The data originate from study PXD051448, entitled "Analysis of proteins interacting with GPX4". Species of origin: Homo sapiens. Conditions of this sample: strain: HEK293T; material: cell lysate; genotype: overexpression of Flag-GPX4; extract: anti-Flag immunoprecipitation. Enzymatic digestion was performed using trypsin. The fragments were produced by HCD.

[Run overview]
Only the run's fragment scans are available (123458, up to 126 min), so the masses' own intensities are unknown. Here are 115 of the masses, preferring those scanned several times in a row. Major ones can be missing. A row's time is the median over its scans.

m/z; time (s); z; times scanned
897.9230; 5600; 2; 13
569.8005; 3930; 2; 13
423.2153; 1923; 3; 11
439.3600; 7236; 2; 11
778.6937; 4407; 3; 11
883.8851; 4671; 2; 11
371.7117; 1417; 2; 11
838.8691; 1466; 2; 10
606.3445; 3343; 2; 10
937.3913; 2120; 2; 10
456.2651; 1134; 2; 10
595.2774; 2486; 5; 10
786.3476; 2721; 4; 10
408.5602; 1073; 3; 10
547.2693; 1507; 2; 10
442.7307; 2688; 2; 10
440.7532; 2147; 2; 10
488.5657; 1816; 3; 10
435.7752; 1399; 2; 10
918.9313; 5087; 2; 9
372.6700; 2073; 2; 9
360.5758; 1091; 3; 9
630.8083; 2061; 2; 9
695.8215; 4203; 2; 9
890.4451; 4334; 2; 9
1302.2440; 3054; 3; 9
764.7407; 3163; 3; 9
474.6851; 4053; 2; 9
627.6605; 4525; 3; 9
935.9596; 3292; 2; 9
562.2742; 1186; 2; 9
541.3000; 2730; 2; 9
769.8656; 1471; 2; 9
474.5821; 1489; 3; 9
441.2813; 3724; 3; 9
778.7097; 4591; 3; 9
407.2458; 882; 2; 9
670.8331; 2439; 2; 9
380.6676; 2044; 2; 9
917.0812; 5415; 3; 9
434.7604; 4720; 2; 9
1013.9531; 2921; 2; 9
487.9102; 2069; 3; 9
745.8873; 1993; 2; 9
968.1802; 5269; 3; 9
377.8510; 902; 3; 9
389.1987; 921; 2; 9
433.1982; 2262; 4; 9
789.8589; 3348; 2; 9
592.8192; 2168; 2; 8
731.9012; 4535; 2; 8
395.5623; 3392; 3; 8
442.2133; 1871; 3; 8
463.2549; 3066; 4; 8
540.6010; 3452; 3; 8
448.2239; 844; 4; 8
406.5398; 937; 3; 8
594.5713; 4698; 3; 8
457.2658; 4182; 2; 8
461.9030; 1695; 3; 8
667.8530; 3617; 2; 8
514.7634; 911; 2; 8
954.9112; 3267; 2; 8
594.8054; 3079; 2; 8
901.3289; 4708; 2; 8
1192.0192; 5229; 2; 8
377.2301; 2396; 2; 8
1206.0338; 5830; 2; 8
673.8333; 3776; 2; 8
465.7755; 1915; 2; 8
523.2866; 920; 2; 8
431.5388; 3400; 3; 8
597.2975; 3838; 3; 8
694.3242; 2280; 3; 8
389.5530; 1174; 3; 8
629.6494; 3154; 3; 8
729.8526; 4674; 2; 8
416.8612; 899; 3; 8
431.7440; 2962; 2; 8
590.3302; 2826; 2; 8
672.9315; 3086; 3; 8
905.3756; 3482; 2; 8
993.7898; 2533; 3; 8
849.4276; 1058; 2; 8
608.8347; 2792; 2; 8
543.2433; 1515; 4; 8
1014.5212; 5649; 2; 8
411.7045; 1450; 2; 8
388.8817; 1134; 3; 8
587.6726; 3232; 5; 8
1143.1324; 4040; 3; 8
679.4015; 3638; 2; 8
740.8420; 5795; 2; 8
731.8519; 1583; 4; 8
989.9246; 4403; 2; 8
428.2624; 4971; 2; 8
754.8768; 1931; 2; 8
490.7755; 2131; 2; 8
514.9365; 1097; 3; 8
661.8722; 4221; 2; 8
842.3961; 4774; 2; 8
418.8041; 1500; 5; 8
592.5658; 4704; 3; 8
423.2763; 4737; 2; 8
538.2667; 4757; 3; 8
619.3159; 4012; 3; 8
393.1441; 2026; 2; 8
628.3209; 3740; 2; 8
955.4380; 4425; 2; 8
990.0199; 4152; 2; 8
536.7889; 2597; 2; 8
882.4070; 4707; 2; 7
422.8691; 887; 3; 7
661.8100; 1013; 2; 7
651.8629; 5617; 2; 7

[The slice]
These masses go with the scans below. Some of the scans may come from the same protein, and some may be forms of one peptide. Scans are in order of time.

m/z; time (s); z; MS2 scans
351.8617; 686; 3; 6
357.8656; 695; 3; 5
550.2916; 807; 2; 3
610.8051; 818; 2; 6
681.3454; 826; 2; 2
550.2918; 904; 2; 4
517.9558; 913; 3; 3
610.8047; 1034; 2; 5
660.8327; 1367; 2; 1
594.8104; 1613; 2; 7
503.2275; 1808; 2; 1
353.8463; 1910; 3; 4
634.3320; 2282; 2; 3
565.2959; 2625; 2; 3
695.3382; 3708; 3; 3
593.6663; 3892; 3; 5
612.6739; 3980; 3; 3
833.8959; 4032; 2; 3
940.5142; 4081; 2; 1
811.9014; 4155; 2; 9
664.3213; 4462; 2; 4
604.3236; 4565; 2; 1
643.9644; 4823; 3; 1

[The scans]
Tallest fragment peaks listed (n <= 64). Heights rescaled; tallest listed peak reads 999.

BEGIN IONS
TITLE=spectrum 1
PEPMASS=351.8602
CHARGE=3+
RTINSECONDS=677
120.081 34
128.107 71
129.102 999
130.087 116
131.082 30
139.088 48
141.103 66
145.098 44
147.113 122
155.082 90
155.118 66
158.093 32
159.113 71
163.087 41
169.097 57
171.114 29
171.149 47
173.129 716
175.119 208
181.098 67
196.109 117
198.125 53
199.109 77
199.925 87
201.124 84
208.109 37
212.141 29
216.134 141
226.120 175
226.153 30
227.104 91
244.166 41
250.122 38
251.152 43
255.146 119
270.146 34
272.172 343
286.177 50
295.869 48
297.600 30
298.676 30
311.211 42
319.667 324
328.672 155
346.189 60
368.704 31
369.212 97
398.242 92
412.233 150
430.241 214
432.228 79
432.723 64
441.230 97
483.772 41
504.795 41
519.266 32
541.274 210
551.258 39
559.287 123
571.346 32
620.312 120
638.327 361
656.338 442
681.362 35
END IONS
Best hit: SIS(-h2o)KPEGTPR (prob. 80%)
Labelled peaks: 173.129 [a2] | 656.338 [y6] | 638.327 [y6-H2O] | 272.172 [y2] | 319.667 [y6-H2O 2+] | 430.241 [y4] | 541.274 [y5-H2O] | 175.119 [y1] | 328.672 [y6 2+] | 412.233 [y4-H2O] | 559.287 [y5] | 255.146 [y2-NH3] | 398.242 [b4] | 227.104 [internal PE] | 201.124 [b2] | 199.109 [internal TP] | 181.098 [internal TP-H2O] | 346.189 [prec-NH3 3+] | 198.125 [internal S(-h2o)K] | 311.211 [internal IS(-h2o)K] | 483.772 [y9 2+] | 681.362 [b7] | 270.146 [b3] | 158.093 [y1-NH3] | 171.114 [internal TP-CO]

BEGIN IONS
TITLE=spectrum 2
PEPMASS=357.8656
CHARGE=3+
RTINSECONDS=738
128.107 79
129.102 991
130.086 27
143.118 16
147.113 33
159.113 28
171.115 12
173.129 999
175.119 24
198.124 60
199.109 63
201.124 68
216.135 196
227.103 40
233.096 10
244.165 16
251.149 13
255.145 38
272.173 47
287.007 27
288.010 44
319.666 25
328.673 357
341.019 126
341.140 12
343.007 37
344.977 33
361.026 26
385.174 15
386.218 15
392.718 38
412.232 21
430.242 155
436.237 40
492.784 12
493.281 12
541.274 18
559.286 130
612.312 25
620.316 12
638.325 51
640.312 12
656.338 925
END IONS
Best hit: SISKPEGTPR (prob. 99%)
Labelled peaks: 173.129 [a2] | 656.338 [y6] | 328.673 [y6 2+] | 216.135 [internal SK] | 430.242 [y4] | 559.286 [y5] | 201.124 [b2] | 199.109 [internal TP] | 198.124 [internal SK-H2O] | 638.325 [y6-H2O] | 272.173 [y2] | 436.237 [y8 2+] | 227.103 [internal PE] | 392.718 [y7 2+] | 255.145 [y2-NH3] | 319.666 [y6-H2O 2+] | 175.119 [y1] | 412.232 [y4-H2O] | 541.274 [y5-H2O] | 385.174 [internal PEGT] | 171.115 [internal TP-CO] | 492.784 [y9 2+] | 493.281 [y9 2+ M+1]

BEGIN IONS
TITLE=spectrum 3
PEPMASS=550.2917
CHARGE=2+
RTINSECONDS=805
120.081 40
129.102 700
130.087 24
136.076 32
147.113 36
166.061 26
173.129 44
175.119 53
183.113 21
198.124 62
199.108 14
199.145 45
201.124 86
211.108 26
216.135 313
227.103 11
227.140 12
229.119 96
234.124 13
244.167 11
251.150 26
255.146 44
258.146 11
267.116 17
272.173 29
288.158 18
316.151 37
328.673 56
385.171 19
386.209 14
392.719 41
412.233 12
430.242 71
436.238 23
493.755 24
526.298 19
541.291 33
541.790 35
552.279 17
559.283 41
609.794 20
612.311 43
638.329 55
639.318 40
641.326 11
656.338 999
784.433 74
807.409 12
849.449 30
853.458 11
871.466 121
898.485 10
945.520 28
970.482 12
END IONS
Compared with scan 2, this peptide measures about 27.99 Da heavier. Recurring here: scan 2's y1, y2, y4, y5, y6, y6 2+, y7 2+ and y8 2+. Moved by the same mass: scan 2's b2 to 229.119.
Best hit: (fo)-SISKPEGTPR (prob. 85%)
Labelled peaks: 656.338 [y6] | 216.135 [internal SK] | 871.466 [y8] | 229.119 [b2] | 201.124 [a2] | 784.433 [y7] | 430.242 [y4] | 198.124 [internal SK-H2O] | 328.673 [y6 2+] | 638.329 [y6-H2O] | 175.119 [y1] | 255.146 [y2-NH3] | 559.283 [y5] | 392.719 [y7 2+] | 316.151 [b3] | 272.173 [y2] | 211.108 [b2-H2O] | 436.238 [y8 2+] | 385.171 [internal PEGT] | 288.158 [a3] | 199.108 [internal TP] | 412.233 [y4-H2O] | 853.458 [y8-H2O] | 227.103 [internal PE]

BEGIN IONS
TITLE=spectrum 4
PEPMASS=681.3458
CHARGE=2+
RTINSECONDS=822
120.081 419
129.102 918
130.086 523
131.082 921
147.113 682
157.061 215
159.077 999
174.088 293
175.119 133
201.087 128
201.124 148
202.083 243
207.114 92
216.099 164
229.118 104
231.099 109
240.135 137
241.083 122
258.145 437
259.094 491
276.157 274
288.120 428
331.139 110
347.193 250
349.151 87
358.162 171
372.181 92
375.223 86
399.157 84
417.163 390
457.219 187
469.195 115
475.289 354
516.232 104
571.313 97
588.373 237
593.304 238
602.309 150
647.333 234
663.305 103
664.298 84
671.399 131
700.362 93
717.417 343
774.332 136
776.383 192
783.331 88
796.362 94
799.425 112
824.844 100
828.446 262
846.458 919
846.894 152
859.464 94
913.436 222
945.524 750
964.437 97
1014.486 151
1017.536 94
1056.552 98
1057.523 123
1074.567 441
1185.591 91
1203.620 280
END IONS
Best hit: SAEEVEEIKAEK (prob. 99%)
Labelled peaks: 159.077 [b2] | 131.082 [a2] | 846.458 [y7] | 129.102 [y1-H2O] | 945.524 [y8] | 147.113 [y1] | 130.086 [y1-NH3] | 259.094 [internal EE] | 1074.567 [y9] | 258.145 [y2-H2O] | 288.120 [b3] | 417.163 [b4] | 475.289 [y4] | 717.417 [y6] | 1203.620 [y10] | 276.157 [y2] | 828.446 [y7-H2O] | 347.193 [y3] | 593.304 [y10-H2O 2+] | 588.373 [y5] | 358.162 [internal EEV] | 602.309 [y10 2+] | 201.124 [internal EV-CO] | 201.087 [internal AE] | 241.083 [internal EE-H2O] | 231.099 [internal EE-CO] | 229.118 [internal EV] | 516.232 [b5] | 1056.552 [y9-H2O] | 1185.591 [y10-H2O]

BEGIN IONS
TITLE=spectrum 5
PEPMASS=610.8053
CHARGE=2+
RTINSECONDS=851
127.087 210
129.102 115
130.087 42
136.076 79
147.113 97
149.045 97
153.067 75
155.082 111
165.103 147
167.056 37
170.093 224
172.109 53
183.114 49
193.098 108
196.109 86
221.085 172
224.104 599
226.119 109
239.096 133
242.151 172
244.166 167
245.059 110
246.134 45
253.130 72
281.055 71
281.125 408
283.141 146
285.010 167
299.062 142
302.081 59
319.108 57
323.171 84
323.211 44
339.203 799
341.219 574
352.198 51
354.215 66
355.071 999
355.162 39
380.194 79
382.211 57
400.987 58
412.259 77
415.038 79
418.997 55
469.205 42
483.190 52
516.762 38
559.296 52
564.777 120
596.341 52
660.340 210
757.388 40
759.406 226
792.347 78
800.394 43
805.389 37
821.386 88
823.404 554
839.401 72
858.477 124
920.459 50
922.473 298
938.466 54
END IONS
Best hit: no confident match

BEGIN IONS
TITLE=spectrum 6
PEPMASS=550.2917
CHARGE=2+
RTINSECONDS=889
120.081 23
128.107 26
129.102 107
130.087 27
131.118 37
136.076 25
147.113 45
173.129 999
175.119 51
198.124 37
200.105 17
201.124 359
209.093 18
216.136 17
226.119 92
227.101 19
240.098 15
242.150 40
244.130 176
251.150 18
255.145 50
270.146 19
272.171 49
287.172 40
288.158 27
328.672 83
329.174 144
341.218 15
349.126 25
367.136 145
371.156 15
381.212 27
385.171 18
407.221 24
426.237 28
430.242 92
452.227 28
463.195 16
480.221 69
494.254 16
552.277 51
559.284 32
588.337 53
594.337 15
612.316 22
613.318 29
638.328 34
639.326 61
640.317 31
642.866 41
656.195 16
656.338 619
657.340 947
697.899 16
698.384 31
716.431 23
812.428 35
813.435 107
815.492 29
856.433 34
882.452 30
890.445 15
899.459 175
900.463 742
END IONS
The same precursor as scan 3. A modification may sit on another residue here, which would move the fragments between the two sites. Shared peaks include scan 3's y1, y2, y4, y5, y6 and y6 2+.
Best hit: SISK(fo)PEGTPR (prob. 90%)
Labelled peaks: 173.129 [a2] | 656.338 [y6] | 201.124 [b2] | 244.130 [internal SK(fo)] | 899.459 [y8] | 430.242 [y4] | 226.119 [internal SK(fo)-H2O] | 328.672 [y6 2+] | 175.119 [y1] | 255.145 [y2-NH3] | 272.171 [y2] | 812.428 [y7] | 638.328 [y6-H2O] | 559.284 [y5] | 426.237 [b4-H2O] | 288.158 [b3] | 227.101 [internal PE] | 270.146 [b3-H2O] | 209.093 [internal PE-H2O] | 385.171 [internal PEGT] | 216.136 [internal SK(fo)-CO]

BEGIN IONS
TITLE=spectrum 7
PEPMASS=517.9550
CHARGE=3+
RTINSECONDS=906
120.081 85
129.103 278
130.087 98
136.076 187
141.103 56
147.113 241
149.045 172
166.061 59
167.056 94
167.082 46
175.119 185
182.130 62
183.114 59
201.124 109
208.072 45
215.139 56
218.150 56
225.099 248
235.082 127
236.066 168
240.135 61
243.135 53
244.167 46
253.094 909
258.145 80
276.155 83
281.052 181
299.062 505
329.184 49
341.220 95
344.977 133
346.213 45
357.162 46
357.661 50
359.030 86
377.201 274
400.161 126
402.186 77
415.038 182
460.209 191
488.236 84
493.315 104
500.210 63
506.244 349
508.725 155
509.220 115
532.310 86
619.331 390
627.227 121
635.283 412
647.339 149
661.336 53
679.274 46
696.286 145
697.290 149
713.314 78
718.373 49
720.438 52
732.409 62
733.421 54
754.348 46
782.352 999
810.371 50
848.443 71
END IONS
Best hit: (cam)-KPPLLNNADSVQAK (prob. 25%)
Labelled peaks: 129.103 [y1-H2O] | 147.113 [y1] | 647.339 [y6] | 201.124 [y2-NH3] | 493.315 [b4] | 130.087 [y1-NH3] | 532.310 [y5] | 258.145 [y5-NH3 2+] | 218.150 [y2] | 720.438 [b6] | 718.373 [y7] | 329.184 [y3-NH3] | 346.213 [y3]

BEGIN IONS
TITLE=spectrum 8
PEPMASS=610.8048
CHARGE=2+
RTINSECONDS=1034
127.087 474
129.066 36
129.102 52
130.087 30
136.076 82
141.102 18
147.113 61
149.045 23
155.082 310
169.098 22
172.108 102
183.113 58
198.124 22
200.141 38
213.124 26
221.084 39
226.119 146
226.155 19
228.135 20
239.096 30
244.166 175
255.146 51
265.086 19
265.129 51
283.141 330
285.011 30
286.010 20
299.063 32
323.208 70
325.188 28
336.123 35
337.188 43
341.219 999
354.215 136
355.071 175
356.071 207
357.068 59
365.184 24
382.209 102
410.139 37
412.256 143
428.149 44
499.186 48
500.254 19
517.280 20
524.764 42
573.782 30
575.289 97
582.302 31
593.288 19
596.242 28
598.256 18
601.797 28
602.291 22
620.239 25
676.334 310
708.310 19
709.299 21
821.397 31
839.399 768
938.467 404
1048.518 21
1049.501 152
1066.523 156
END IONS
Best hit: GPQVYTM(diox)APPK (prob. 90%)
Labelled peaks: 341.219 [y3] | 839.399 [y7] | 127.087 [a2] | 938.467 [y8] | 283.141 [b3] | 155.082 [b2] | 676.334 [y6] | 244.166 [y2] | 1066.523 [y9] | 1049.501 [y9-NH3] | 226.119 [internal PQ] | 412.256 [y4] | 354.215 [a4] | 382.209 [b4] | 575.289 [y5] | 136.076 [immonium Y] | 323.208 [y3-H2O] | 147.113 [y1] | 129.102 [y1-H2O] | 255.146 [a3] | 265.129 [b3-H2O] | 499.186 [internal YTM(diox)A] | 428.149 [internal YTM(diox)] | 524.764 [y9-H2O 2+] | 200.141 [internal QV-CO] | 410.139 [internal YTM(diox)-H2O] | 336.123 [internal TM(diox)A] | 130.087 [y1-NH3] | 573.782 [y10-NH3 2+] | 325.188 [internal PQV] | 601.797 [prec-H2O 2+] | 365.184 [b4-NH3] | 198.124 [internal PQ-CO] | 169.098 [internal AP] | 602.291 [prec-NH3 2+] | 1048.518 [y9-H2O] | 228.135 [internal QV] | 226.155 [y2-H2O] | 265.086 [internal TM(diox)] | 141.102 [internal AP-CO]

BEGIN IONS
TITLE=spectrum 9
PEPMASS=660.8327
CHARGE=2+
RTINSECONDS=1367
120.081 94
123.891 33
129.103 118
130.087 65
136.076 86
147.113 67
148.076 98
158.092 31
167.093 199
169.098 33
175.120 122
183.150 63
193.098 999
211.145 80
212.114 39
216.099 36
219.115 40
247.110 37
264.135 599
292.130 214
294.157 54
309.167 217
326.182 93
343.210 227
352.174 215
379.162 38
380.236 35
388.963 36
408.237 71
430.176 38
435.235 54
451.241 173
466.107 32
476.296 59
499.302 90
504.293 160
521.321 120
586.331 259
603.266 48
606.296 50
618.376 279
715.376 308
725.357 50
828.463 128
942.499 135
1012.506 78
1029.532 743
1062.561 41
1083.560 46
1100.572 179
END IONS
Best hit: (cam)-YASNLESGVPAR (prob. 75%)
Labelled peaks: 193.098 [a1] | 1029.532 [y10] | 264.135 [a2] | 715.376 [y7] | 586.331 [y6] | 343.210 [y3] | 292.130 [b2] | 1100.572 [y11] | 942.499 [y9] | 828.463 [y8] | 175.120 [y1] | 326.182 [y3-NH3] | 499.302 [y5] | 136.076 [immonium Y] | 1012.506 [y10-NH3] | 606.296 [b5] | 1083.560 [y11-NH3] | 379.162 [b3] | 169.098 [internal PA] | 158.092 [y1-NH3]

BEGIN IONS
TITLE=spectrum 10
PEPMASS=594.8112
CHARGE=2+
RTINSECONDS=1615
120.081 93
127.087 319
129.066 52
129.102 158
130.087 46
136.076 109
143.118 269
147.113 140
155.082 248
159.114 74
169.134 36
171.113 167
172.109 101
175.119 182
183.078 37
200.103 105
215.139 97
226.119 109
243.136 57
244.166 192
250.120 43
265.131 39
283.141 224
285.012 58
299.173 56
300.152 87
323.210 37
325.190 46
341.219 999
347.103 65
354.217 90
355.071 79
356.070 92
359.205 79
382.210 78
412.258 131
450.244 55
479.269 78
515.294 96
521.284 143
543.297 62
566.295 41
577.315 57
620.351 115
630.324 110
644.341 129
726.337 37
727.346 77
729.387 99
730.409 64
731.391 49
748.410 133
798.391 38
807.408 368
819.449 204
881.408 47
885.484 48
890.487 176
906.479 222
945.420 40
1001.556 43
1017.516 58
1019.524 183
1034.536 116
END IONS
Compared with scan 8, this peptide measures about 31.99 Da lighter. The peaks in common include scan 8's b2, b3, b4, y1, y2, y3 and y4. Moved by the same mass: that scan's y5 to 543.297, y6 to 644.341, y7 to 807.408, y8 to 906.479, y9 to 1034.536.
Best hit: GPQVYTMAPPK (prob. 99%)
Labelled peaks: 341.219 [y3] | 807.408 [y7] | 127.087 [a2] | 155.082 [b2] | 283.141 [b3] | 906.479 [y8] | 244.166 [y2] | 129.102 [y1-H2O] | 147.113 [y1] | 412.258 [y4] | 644.341 [y6] | 1034.536 [y9] | 226.119 [internal PQ] | 136.076 [immonium Y] | 354.217 [a4] | 382.210 [b4] | 543.297 [y5] | 1017.516 [y9-NH3] | 130.087 [y1-NH3] | 325.190 [internal PQV] | 566.295 [y10 2+] | 265.131 [b3-H2O] | 323.210 [y3-H2O]

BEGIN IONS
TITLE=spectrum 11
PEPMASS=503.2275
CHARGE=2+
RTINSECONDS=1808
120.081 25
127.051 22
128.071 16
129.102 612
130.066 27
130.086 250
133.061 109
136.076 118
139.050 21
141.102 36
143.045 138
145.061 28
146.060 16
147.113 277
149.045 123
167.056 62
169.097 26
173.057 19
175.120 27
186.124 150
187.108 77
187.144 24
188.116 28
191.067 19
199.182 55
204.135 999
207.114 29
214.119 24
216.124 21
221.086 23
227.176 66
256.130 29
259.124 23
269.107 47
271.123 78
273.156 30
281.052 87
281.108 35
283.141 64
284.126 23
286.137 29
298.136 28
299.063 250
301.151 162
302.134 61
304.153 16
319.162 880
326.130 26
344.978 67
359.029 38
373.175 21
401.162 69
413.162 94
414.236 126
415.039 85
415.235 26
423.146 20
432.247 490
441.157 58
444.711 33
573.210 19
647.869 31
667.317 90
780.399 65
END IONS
Best hit: KEDDENAGK (prob. 90%)
Labelled peaks: 204.135 [y2] | 129.102 [y1-H2O] | 147.113 [y1] | 130.086 [y1-NH3] | 186.124 [y2-H2O] | 187.108 [y2-NH3] | 373.175 [b3]

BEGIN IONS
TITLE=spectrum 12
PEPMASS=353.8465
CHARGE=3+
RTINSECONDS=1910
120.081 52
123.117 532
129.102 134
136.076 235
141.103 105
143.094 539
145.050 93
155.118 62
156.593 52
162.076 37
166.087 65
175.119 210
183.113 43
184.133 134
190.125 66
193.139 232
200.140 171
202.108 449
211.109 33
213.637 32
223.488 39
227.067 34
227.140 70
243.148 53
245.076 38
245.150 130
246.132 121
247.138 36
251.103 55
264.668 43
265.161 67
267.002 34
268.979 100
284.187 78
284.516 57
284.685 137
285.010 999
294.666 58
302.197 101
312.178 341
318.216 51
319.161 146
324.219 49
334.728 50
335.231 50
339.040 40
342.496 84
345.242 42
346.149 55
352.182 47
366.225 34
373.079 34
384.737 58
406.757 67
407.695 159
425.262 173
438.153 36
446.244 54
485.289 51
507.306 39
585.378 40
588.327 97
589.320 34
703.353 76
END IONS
Best hit: NIEDYIHR (prob. 99%)
Labelled peaks: 312.178 [y2] | 136.076 [immonium Y] | 175.119 [y1] | 425.262 [y3] | 200.140 [a2] | 407.695 [y6-H2O 2+] | 588.327 [y4] | 703.353 [y5] | 294.666 [y4 2+] | 156.593 [y2 2+] | 352.182 [y5 2+] | 211.109 [b2-NH3]

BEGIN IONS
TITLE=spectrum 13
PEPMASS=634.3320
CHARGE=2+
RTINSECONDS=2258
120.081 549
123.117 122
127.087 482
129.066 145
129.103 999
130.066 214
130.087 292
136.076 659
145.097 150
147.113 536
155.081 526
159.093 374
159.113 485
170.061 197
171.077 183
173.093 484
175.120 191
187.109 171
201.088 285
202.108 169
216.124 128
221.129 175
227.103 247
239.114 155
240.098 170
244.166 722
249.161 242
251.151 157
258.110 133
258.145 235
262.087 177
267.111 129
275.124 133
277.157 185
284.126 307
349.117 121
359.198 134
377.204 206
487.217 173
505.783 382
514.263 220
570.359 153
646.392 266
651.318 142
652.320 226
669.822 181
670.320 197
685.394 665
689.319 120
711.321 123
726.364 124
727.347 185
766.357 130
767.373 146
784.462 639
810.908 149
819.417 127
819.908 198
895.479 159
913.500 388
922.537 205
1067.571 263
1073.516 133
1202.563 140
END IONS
Best hit: AEGPEVDVNLPK (prob. 99%)
Labelled peaks: 129.103 [y1-H2O] | 244.166 [y2] | 685.394 [y6] | 784.462 [y7] | 147.113 [y1] | 173.093 [a2] | 913.500 [y8] | 505.783 [y9 2+] | 284.126 [internal EGP] | 130.087 [y1-NH3] | 201.088 [b2] | 1067.571 [y10] | 240.098 [b3-H2O] | 895.479 [y8-H2O] | 570.359 [y5] | 258.110 [b3]

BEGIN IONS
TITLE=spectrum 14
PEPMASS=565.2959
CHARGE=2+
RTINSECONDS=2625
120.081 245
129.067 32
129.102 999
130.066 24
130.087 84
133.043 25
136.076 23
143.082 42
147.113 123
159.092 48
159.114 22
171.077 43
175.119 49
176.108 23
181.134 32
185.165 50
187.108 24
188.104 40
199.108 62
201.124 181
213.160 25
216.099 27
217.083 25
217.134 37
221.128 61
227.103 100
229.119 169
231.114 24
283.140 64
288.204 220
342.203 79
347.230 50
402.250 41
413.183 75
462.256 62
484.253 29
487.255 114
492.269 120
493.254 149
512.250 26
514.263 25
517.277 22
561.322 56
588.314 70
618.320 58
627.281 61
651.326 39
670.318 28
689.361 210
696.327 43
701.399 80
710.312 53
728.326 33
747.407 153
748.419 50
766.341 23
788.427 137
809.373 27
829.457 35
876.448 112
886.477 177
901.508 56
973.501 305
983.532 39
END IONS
Best hit: (cam)-VPEWVDTVK (prob. 90%)
Labelled peaks: 129.102 [a1] | 973.501 [y8] | 747.407 [y6] | 147.113 [y1] | 487.255 [y8 2+] | 876.448 [y7] | 130.087 [y1-NH3] | 413.183 [internal PEW] | 462.256 [y4] | 627.281 [internal PEWVD] | 561.322 [y5] | 347.230 [y3] | 159.092 [immonium W] | 728.326 [internal PEWVDT] | 512.250 [internal PEWV]

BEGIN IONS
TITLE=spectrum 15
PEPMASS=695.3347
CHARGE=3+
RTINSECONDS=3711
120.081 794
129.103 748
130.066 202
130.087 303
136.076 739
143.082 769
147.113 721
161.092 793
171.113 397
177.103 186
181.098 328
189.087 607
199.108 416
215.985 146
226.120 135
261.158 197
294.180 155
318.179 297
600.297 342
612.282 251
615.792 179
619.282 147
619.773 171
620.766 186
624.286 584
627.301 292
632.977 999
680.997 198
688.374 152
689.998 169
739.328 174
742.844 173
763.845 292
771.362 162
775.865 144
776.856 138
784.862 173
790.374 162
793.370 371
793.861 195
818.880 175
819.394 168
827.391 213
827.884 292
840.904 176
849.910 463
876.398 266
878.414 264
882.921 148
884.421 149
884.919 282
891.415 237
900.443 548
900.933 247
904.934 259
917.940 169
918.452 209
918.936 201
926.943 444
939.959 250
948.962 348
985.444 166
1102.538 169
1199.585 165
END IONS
Best hit: no reliable match

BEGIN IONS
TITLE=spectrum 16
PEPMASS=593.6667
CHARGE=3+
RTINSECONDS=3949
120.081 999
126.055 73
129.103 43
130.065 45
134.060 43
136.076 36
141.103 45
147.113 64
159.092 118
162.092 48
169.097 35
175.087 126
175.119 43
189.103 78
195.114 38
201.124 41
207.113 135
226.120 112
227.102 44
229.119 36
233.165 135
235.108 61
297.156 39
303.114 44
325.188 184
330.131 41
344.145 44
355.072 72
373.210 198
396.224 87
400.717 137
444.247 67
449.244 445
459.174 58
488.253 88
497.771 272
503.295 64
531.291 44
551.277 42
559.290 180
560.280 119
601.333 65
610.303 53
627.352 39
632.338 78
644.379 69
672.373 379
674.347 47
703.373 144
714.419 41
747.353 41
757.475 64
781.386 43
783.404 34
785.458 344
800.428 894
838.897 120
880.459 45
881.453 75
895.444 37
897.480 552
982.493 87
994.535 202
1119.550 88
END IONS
Best hit: APQVYILPPPAEQLSR (prob. 99%)
Labelled peaks: 800.428 [y7] | 897.480 [y8] | 449.244 [y8 2+] | 672.373 [b6] | 785.458 [b7] | 497.771 [y9 2+] | 994.535 [y9] | 325.188 [internal PQV] | 559.290 [b5] | 703.373 [y6] | 400.717 [y7 2+] | 226.120 [internal PQ] | 488.253 [internal PQVY] | 396.224 [b4] | 632.338 [y5] | 644.379 [a6] | 601.333 [internal PQVYI] | 503.295 [y4] | 141.103 [a2] | 880.459 [y8-NH3] | 531.291 [a5] | 175.119 [y1] | 714.419 [internal PQVYIL] | 201.124 [internal LS] | 297.156 [b3] | 195.114 [internal PP] | 136.076 [immonium Y] | 169.097 [b2] | 783.404 [y7-NH3]

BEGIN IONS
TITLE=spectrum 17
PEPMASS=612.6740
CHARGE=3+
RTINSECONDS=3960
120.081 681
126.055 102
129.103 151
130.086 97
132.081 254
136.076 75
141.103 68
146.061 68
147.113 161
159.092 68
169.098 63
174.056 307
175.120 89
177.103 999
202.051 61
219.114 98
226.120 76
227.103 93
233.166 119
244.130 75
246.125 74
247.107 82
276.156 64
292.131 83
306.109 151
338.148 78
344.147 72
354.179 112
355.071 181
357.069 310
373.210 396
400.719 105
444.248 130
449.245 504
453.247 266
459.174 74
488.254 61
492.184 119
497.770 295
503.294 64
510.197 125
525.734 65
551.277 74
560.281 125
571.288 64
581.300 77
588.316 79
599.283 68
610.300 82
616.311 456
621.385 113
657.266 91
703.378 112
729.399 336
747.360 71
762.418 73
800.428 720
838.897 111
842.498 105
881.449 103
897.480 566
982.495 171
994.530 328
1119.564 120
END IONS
Against scan 16, the neutral mass is about 57.02 Da heavier. Shared peaks include that scan's y4, y6, y7, y7 2+, y8, y8 2+, y9 and y9 2+. Moved by the same mass: scan 16's b2 to 226.120, b3 to 354.179, b4 to 453.247, b5 to 616.311, b6 to 729.399.
Best hit: (cam)-APQVYILPPPAEQLSR (prob. 70%)
Labelled peaks: 800.428 [y7] | 897.480 [y8] | 449.245 [y8 2+] | 616.311 [b5] | 729.399 [b6] | 994.530 [y9] | 497.770 [y9 2+] | 453.247 [b4] | 703.378 [y6] | 354.179 [b3] | 400.719 [y7 2+] | 175.120 [y1] | 588.316 [a5] | 226.120 [b2] | 136.076 [immonium Y] | 599.283 [b5-NH3] | 503.294 [y4] | 488.254 [internal PQVY]

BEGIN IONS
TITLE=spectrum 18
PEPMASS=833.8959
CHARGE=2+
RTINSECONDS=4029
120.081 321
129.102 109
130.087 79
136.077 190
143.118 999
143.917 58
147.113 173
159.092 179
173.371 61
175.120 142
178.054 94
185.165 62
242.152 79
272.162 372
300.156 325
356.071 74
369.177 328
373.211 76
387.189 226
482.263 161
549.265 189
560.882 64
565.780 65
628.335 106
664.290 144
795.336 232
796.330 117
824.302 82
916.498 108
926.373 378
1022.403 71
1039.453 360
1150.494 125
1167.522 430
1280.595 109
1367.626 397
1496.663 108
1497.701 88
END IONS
Best hit: (cam)-IESIQLMMDSETGR (prob. 75%); IE(cam)SIQLMMDSETGR (prob. 10%)
Labelled peaks (top candidate): 143.118 [a1] | 1167.522 [y10] | 1367.626 [y12] | 926.373 [y8] | 272.162 [a2] | 1039.453 [y9] | 369.177 [b3-H2O] | 300.156 [b2] | 795.336 [y7] | 387.189 [b3] | 549.265 [y5] | 482.263 [b4-H2O] | 664.290 [y6] | 175.120 [y1] | 1150.494 [y10-NH3] | 1280.595 [y11] | 1496.663 [y13] | 628.335 [b5] | 242.152 [internal IQ]

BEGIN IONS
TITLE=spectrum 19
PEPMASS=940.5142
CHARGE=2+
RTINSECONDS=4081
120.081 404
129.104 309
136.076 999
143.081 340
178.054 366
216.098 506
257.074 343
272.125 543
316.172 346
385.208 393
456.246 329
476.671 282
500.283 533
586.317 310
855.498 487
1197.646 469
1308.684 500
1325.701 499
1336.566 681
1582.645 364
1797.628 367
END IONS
Best hit: AAELAVQNEVGLVDNPLK (prob. 90%)
Labelled peaks: 272.125 [b3] | 1308.684 [y12-NH3] | 1325.701 [y12] | 855.498 [y8] | 1197.646 [y11] | 385.208 [b4] | 143.081 [b2] | 456.246 [b5] | 586.317 [y5] | 129.104 [y1-H2O]

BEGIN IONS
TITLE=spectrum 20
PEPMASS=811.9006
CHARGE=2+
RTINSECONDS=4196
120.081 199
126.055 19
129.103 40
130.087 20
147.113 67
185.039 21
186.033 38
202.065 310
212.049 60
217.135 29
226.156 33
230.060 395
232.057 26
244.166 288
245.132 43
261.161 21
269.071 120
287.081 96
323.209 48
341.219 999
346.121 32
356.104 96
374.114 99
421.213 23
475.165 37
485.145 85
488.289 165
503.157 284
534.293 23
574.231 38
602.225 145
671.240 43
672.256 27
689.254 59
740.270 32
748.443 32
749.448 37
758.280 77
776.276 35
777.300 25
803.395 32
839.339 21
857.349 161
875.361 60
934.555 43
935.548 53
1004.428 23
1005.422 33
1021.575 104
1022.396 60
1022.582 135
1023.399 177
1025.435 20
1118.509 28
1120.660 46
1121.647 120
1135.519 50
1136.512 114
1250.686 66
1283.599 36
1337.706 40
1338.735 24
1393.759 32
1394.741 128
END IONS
Best hit: VSADQM(ox)TLSWFPPK (prob. 70%)
Labelled peaks: 341.219 [y3] | 244.166 [y2] | 120.081 [immonium F] | 488.289 [y4] | 147.113 [y1] | 1135.519 [b10] | 323.209 [y3-H2O] | 129.103 [y1-H2O] | 226.156 [y2-H2O] | 130.087 [y1-NH3]

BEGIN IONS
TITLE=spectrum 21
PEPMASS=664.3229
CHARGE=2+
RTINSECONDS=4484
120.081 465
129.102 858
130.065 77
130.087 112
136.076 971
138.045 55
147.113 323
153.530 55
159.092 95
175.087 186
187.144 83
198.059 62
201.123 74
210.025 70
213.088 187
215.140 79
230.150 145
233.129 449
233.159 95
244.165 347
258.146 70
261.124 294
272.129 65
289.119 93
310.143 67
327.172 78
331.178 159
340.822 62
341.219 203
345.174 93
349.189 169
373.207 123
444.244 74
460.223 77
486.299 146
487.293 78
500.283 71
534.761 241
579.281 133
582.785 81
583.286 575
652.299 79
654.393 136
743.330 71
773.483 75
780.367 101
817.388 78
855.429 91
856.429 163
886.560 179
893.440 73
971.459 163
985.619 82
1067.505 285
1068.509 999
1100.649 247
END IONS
Best hit: KMPDMHVNMPK (prob. 99%)
Labelled peaks: 1068.509 [y9] | 129.102 [y1-H2O] | 244.165 [y2] | 147.113 [y1] | 534.761 [y9 2+] | 856.429 [y7] | 971.459 [y8] | 130.087 [y1-NH3]

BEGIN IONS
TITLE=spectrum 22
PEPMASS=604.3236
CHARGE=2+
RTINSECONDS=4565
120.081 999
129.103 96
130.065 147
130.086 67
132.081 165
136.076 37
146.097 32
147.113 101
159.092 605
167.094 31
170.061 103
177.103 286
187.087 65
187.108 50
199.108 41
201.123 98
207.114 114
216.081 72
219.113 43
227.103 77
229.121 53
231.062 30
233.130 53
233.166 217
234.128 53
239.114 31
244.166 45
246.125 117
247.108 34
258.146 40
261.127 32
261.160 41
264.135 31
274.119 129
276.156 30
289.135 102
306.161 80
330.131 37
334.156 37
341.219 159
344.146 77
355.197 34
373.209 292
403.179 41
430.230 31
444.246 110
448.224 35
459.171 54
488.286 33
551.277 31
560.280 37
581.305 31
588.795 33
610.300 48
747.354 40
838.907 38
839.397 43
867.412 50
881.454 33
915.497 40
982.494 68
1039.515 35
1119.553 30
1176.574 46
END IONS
Best hit: none found

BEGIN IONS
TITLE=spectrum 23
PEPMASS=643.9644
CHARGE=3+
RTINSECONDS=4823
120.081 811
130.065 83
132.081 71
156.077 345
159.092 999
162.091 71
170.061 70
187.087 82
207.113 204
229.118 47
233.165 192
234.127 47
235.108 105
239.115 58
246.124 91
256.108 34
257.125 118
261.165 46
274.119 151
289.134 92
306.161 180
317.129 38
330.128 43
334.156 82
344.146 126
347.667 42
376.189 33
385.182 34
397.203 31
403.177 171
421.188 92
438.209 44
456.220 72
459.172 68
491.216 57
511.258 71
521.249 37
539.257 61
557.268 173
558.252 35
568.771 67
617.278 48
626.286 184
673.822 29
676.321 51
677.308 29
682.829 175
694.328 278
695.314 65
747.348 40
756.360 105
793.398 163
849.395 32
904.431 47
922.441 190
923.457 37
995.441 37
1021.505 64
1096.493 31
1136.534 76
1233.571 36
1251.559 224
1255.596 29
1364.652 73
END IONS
Best hit: WYKDGM(ox)EVHEGDKYR at M+1 (prob. 60%); SSPTPAPTC(cam)SSTSTTTSLF (prob. 5%)
Labelled peaks (top candidate): 159.092 [immonium W] | 904.431 [y7] | 558.252 [y9-NH3 2+]

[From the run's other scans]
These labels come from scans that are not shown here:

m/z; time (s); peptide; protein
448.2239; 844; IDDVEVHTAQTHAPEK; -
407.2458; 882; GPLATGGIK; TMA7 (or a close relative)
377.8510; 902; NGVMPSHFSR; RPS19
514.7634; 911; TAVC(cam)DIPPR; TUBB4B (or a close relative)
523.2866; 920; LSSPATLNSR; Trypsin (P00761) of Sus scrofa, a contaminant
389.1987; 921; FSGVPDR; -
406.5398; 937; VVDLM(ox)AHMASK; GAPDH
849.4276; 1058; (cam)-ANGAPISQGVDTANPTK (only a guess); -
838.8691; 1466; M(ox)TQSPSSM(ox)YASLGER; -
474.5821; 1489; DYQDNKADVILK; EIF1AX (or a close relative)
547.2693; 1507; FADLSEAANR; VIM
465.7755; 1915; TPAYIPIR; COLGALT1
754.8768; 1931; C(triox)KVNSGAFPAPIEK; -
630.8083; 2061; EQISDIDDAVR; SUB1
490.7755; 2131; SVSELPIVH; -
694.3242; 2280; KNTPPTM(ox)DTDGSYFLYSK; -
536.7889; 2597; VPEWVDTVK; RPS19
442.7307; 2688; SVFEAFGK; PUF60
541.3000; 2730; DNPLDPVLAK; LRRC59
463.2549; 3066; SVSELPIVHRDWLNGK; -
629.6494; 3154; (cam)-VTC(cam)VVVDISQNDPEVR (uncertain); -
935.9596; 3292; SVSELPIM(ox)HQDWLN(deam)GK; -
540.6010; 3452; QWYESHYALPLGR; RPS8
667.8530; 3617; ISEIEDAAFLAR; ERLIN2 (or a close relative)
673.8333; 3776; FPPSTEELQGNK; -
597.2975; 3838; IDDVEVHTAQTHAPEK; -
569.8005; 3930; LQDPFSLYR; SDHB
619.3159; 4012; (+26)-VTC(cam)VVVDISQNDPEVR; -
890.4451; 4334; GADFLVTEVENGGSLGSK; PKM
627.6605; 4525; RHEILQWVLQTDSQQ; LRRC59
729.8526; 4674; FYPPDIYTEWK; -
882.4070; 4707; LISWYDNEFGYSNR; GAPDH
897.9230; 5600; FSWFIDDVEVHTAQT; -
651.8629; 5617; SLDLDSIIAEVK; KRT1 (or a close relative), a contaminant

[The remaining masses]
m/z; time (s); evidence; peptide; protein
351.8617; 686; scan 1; SIS(-h2o)KPEGTPR (uncertain); -
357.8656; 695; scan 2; SISKPEGTPR; -
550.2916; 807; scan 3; (fo)-SISKPEGTPR; -
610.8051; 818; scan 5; unlabelled; -
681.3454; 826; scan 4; SAEEVEEIKAEK; PPIL4
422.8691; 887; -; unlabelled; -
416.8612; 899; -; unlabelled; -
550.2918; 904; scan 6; SISK(fo)PEGTPR; -
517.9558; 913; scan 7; (cam)-KPPLLNNADSVQAK (only a guess); PARP1, if the peptide is right
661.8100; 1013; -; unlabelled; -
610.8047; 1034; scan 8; GPQVYTM(diox)APPK; -
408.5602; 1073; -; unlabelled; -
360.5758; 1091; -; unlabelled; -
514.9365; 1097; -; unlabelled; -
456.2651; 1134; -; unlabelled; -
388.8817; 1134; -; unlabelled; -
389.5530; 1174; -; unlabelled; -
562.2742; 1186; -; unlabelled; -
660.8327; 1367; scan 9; (cam)-YASNLESGVPAR (uncertain); -
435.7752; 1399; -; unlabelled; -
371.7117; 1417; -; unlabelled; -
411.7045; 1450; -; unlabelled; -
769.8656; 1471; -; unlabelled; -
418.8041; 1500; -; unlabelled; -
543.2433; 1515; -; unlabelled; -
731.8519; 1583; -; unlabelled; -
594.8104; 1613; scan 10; GPQVYTMAPPK; -
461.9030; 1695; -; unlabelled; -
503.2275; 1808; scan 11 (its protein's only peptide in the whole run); KEDDENAGK; LRRC7 (rests on one peptide)
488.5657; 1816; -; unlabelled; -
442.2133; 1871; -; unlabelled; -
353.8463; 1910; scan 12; NIEDYIHR; DDX23
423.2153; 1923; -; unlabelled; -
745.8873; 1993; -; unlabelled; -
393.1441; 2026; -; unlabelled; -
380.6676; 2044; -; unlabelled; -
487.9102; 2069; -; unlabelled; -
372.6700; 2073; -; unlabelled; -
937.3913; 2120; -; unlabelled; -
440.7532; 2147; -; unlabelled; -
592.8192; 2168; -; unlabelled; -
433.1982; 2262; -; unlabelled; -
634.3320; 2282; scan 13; AEGPEVDVNLPK; AHNAK
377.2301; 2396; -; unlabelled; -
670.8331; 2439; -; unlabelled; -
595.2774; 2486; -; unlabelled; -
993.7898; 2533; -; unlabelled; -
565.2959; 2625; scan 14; (cam)-VPEWVDTVK; RPS19
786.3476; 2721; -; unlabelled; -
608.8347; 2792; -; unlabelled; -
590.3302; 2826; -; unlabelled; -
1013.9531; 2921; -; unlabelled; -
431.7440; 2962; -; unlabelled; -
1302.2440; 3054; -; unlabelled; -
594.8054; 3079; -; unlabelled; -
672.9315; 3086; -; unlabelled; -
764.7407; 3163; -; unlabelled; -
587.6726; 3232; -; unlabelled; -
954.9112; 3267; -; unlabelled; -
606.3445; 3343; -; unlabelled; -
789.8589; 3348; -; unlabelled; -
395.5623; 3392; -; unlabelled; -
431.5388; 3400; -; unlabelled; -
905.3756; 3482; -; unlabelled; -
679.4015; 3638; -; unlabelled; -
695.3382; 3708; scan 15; unlabelled; -
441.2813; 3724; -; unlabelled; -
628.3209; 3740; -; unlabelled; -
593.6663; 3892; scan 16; APQVYILPPPAEQLSR; -
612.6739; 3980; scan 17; (cam)-APQVYILPPPAEQLSR (uncertain); -
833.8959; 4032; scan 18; (cam)-IESIQLMMDSETGR (site uncertain); RBM39
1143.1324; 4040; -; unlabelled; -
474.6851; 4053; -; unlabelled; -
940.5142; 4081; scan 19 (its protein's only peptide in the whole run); AAELAVQNEVGLVDNPLK; DNAJC17 (rests on one peptide)
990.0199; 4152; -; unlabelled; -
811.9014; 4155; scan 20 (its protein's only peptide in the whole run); VSADQM(ox)TLSWFPPK (uncertain); TTN, if the peptide is right (rests on one peptide)
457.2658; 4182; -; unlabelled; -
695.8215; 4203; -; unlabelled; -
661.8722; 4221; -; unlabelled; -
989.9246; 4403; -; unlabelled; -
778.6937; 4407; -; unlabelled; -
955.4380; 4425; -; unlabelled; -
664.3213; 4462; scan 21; KMPDMHVNMPK; AHNAK
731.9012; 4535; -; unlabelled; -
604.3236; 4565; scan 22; unlabelled; -
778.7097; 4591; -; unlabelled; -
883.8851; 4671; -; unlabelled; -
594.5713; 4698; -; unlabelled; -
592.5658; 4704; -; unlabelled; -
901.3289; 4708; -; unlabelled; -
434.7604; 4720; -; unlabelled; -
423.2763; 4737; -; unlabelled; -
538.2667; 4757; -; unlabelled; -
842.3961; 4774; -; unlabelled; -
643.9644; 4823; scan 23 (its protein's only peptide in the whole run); WYKDGM(ox)EVHEGDKYR at M+1 (uncertain); TTN, if the peptide is right (rests on one peptide)
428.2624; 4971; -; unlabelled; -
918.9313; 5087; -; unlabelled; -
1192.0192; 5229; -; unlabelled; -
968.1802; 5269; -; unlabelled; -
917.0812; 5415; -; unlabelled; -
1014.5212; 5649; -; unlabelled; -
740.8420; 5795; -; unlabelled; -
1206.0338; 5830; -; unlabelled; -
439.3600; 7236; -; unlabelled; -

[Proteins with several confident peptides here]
- Scans 13 and 21: 2 peptides of Neuroblast differentiation-associated protein AHNAK (AHNAK, Q09666). These scans cover residues 764-775 and 3282-3292 of its 5890 residues.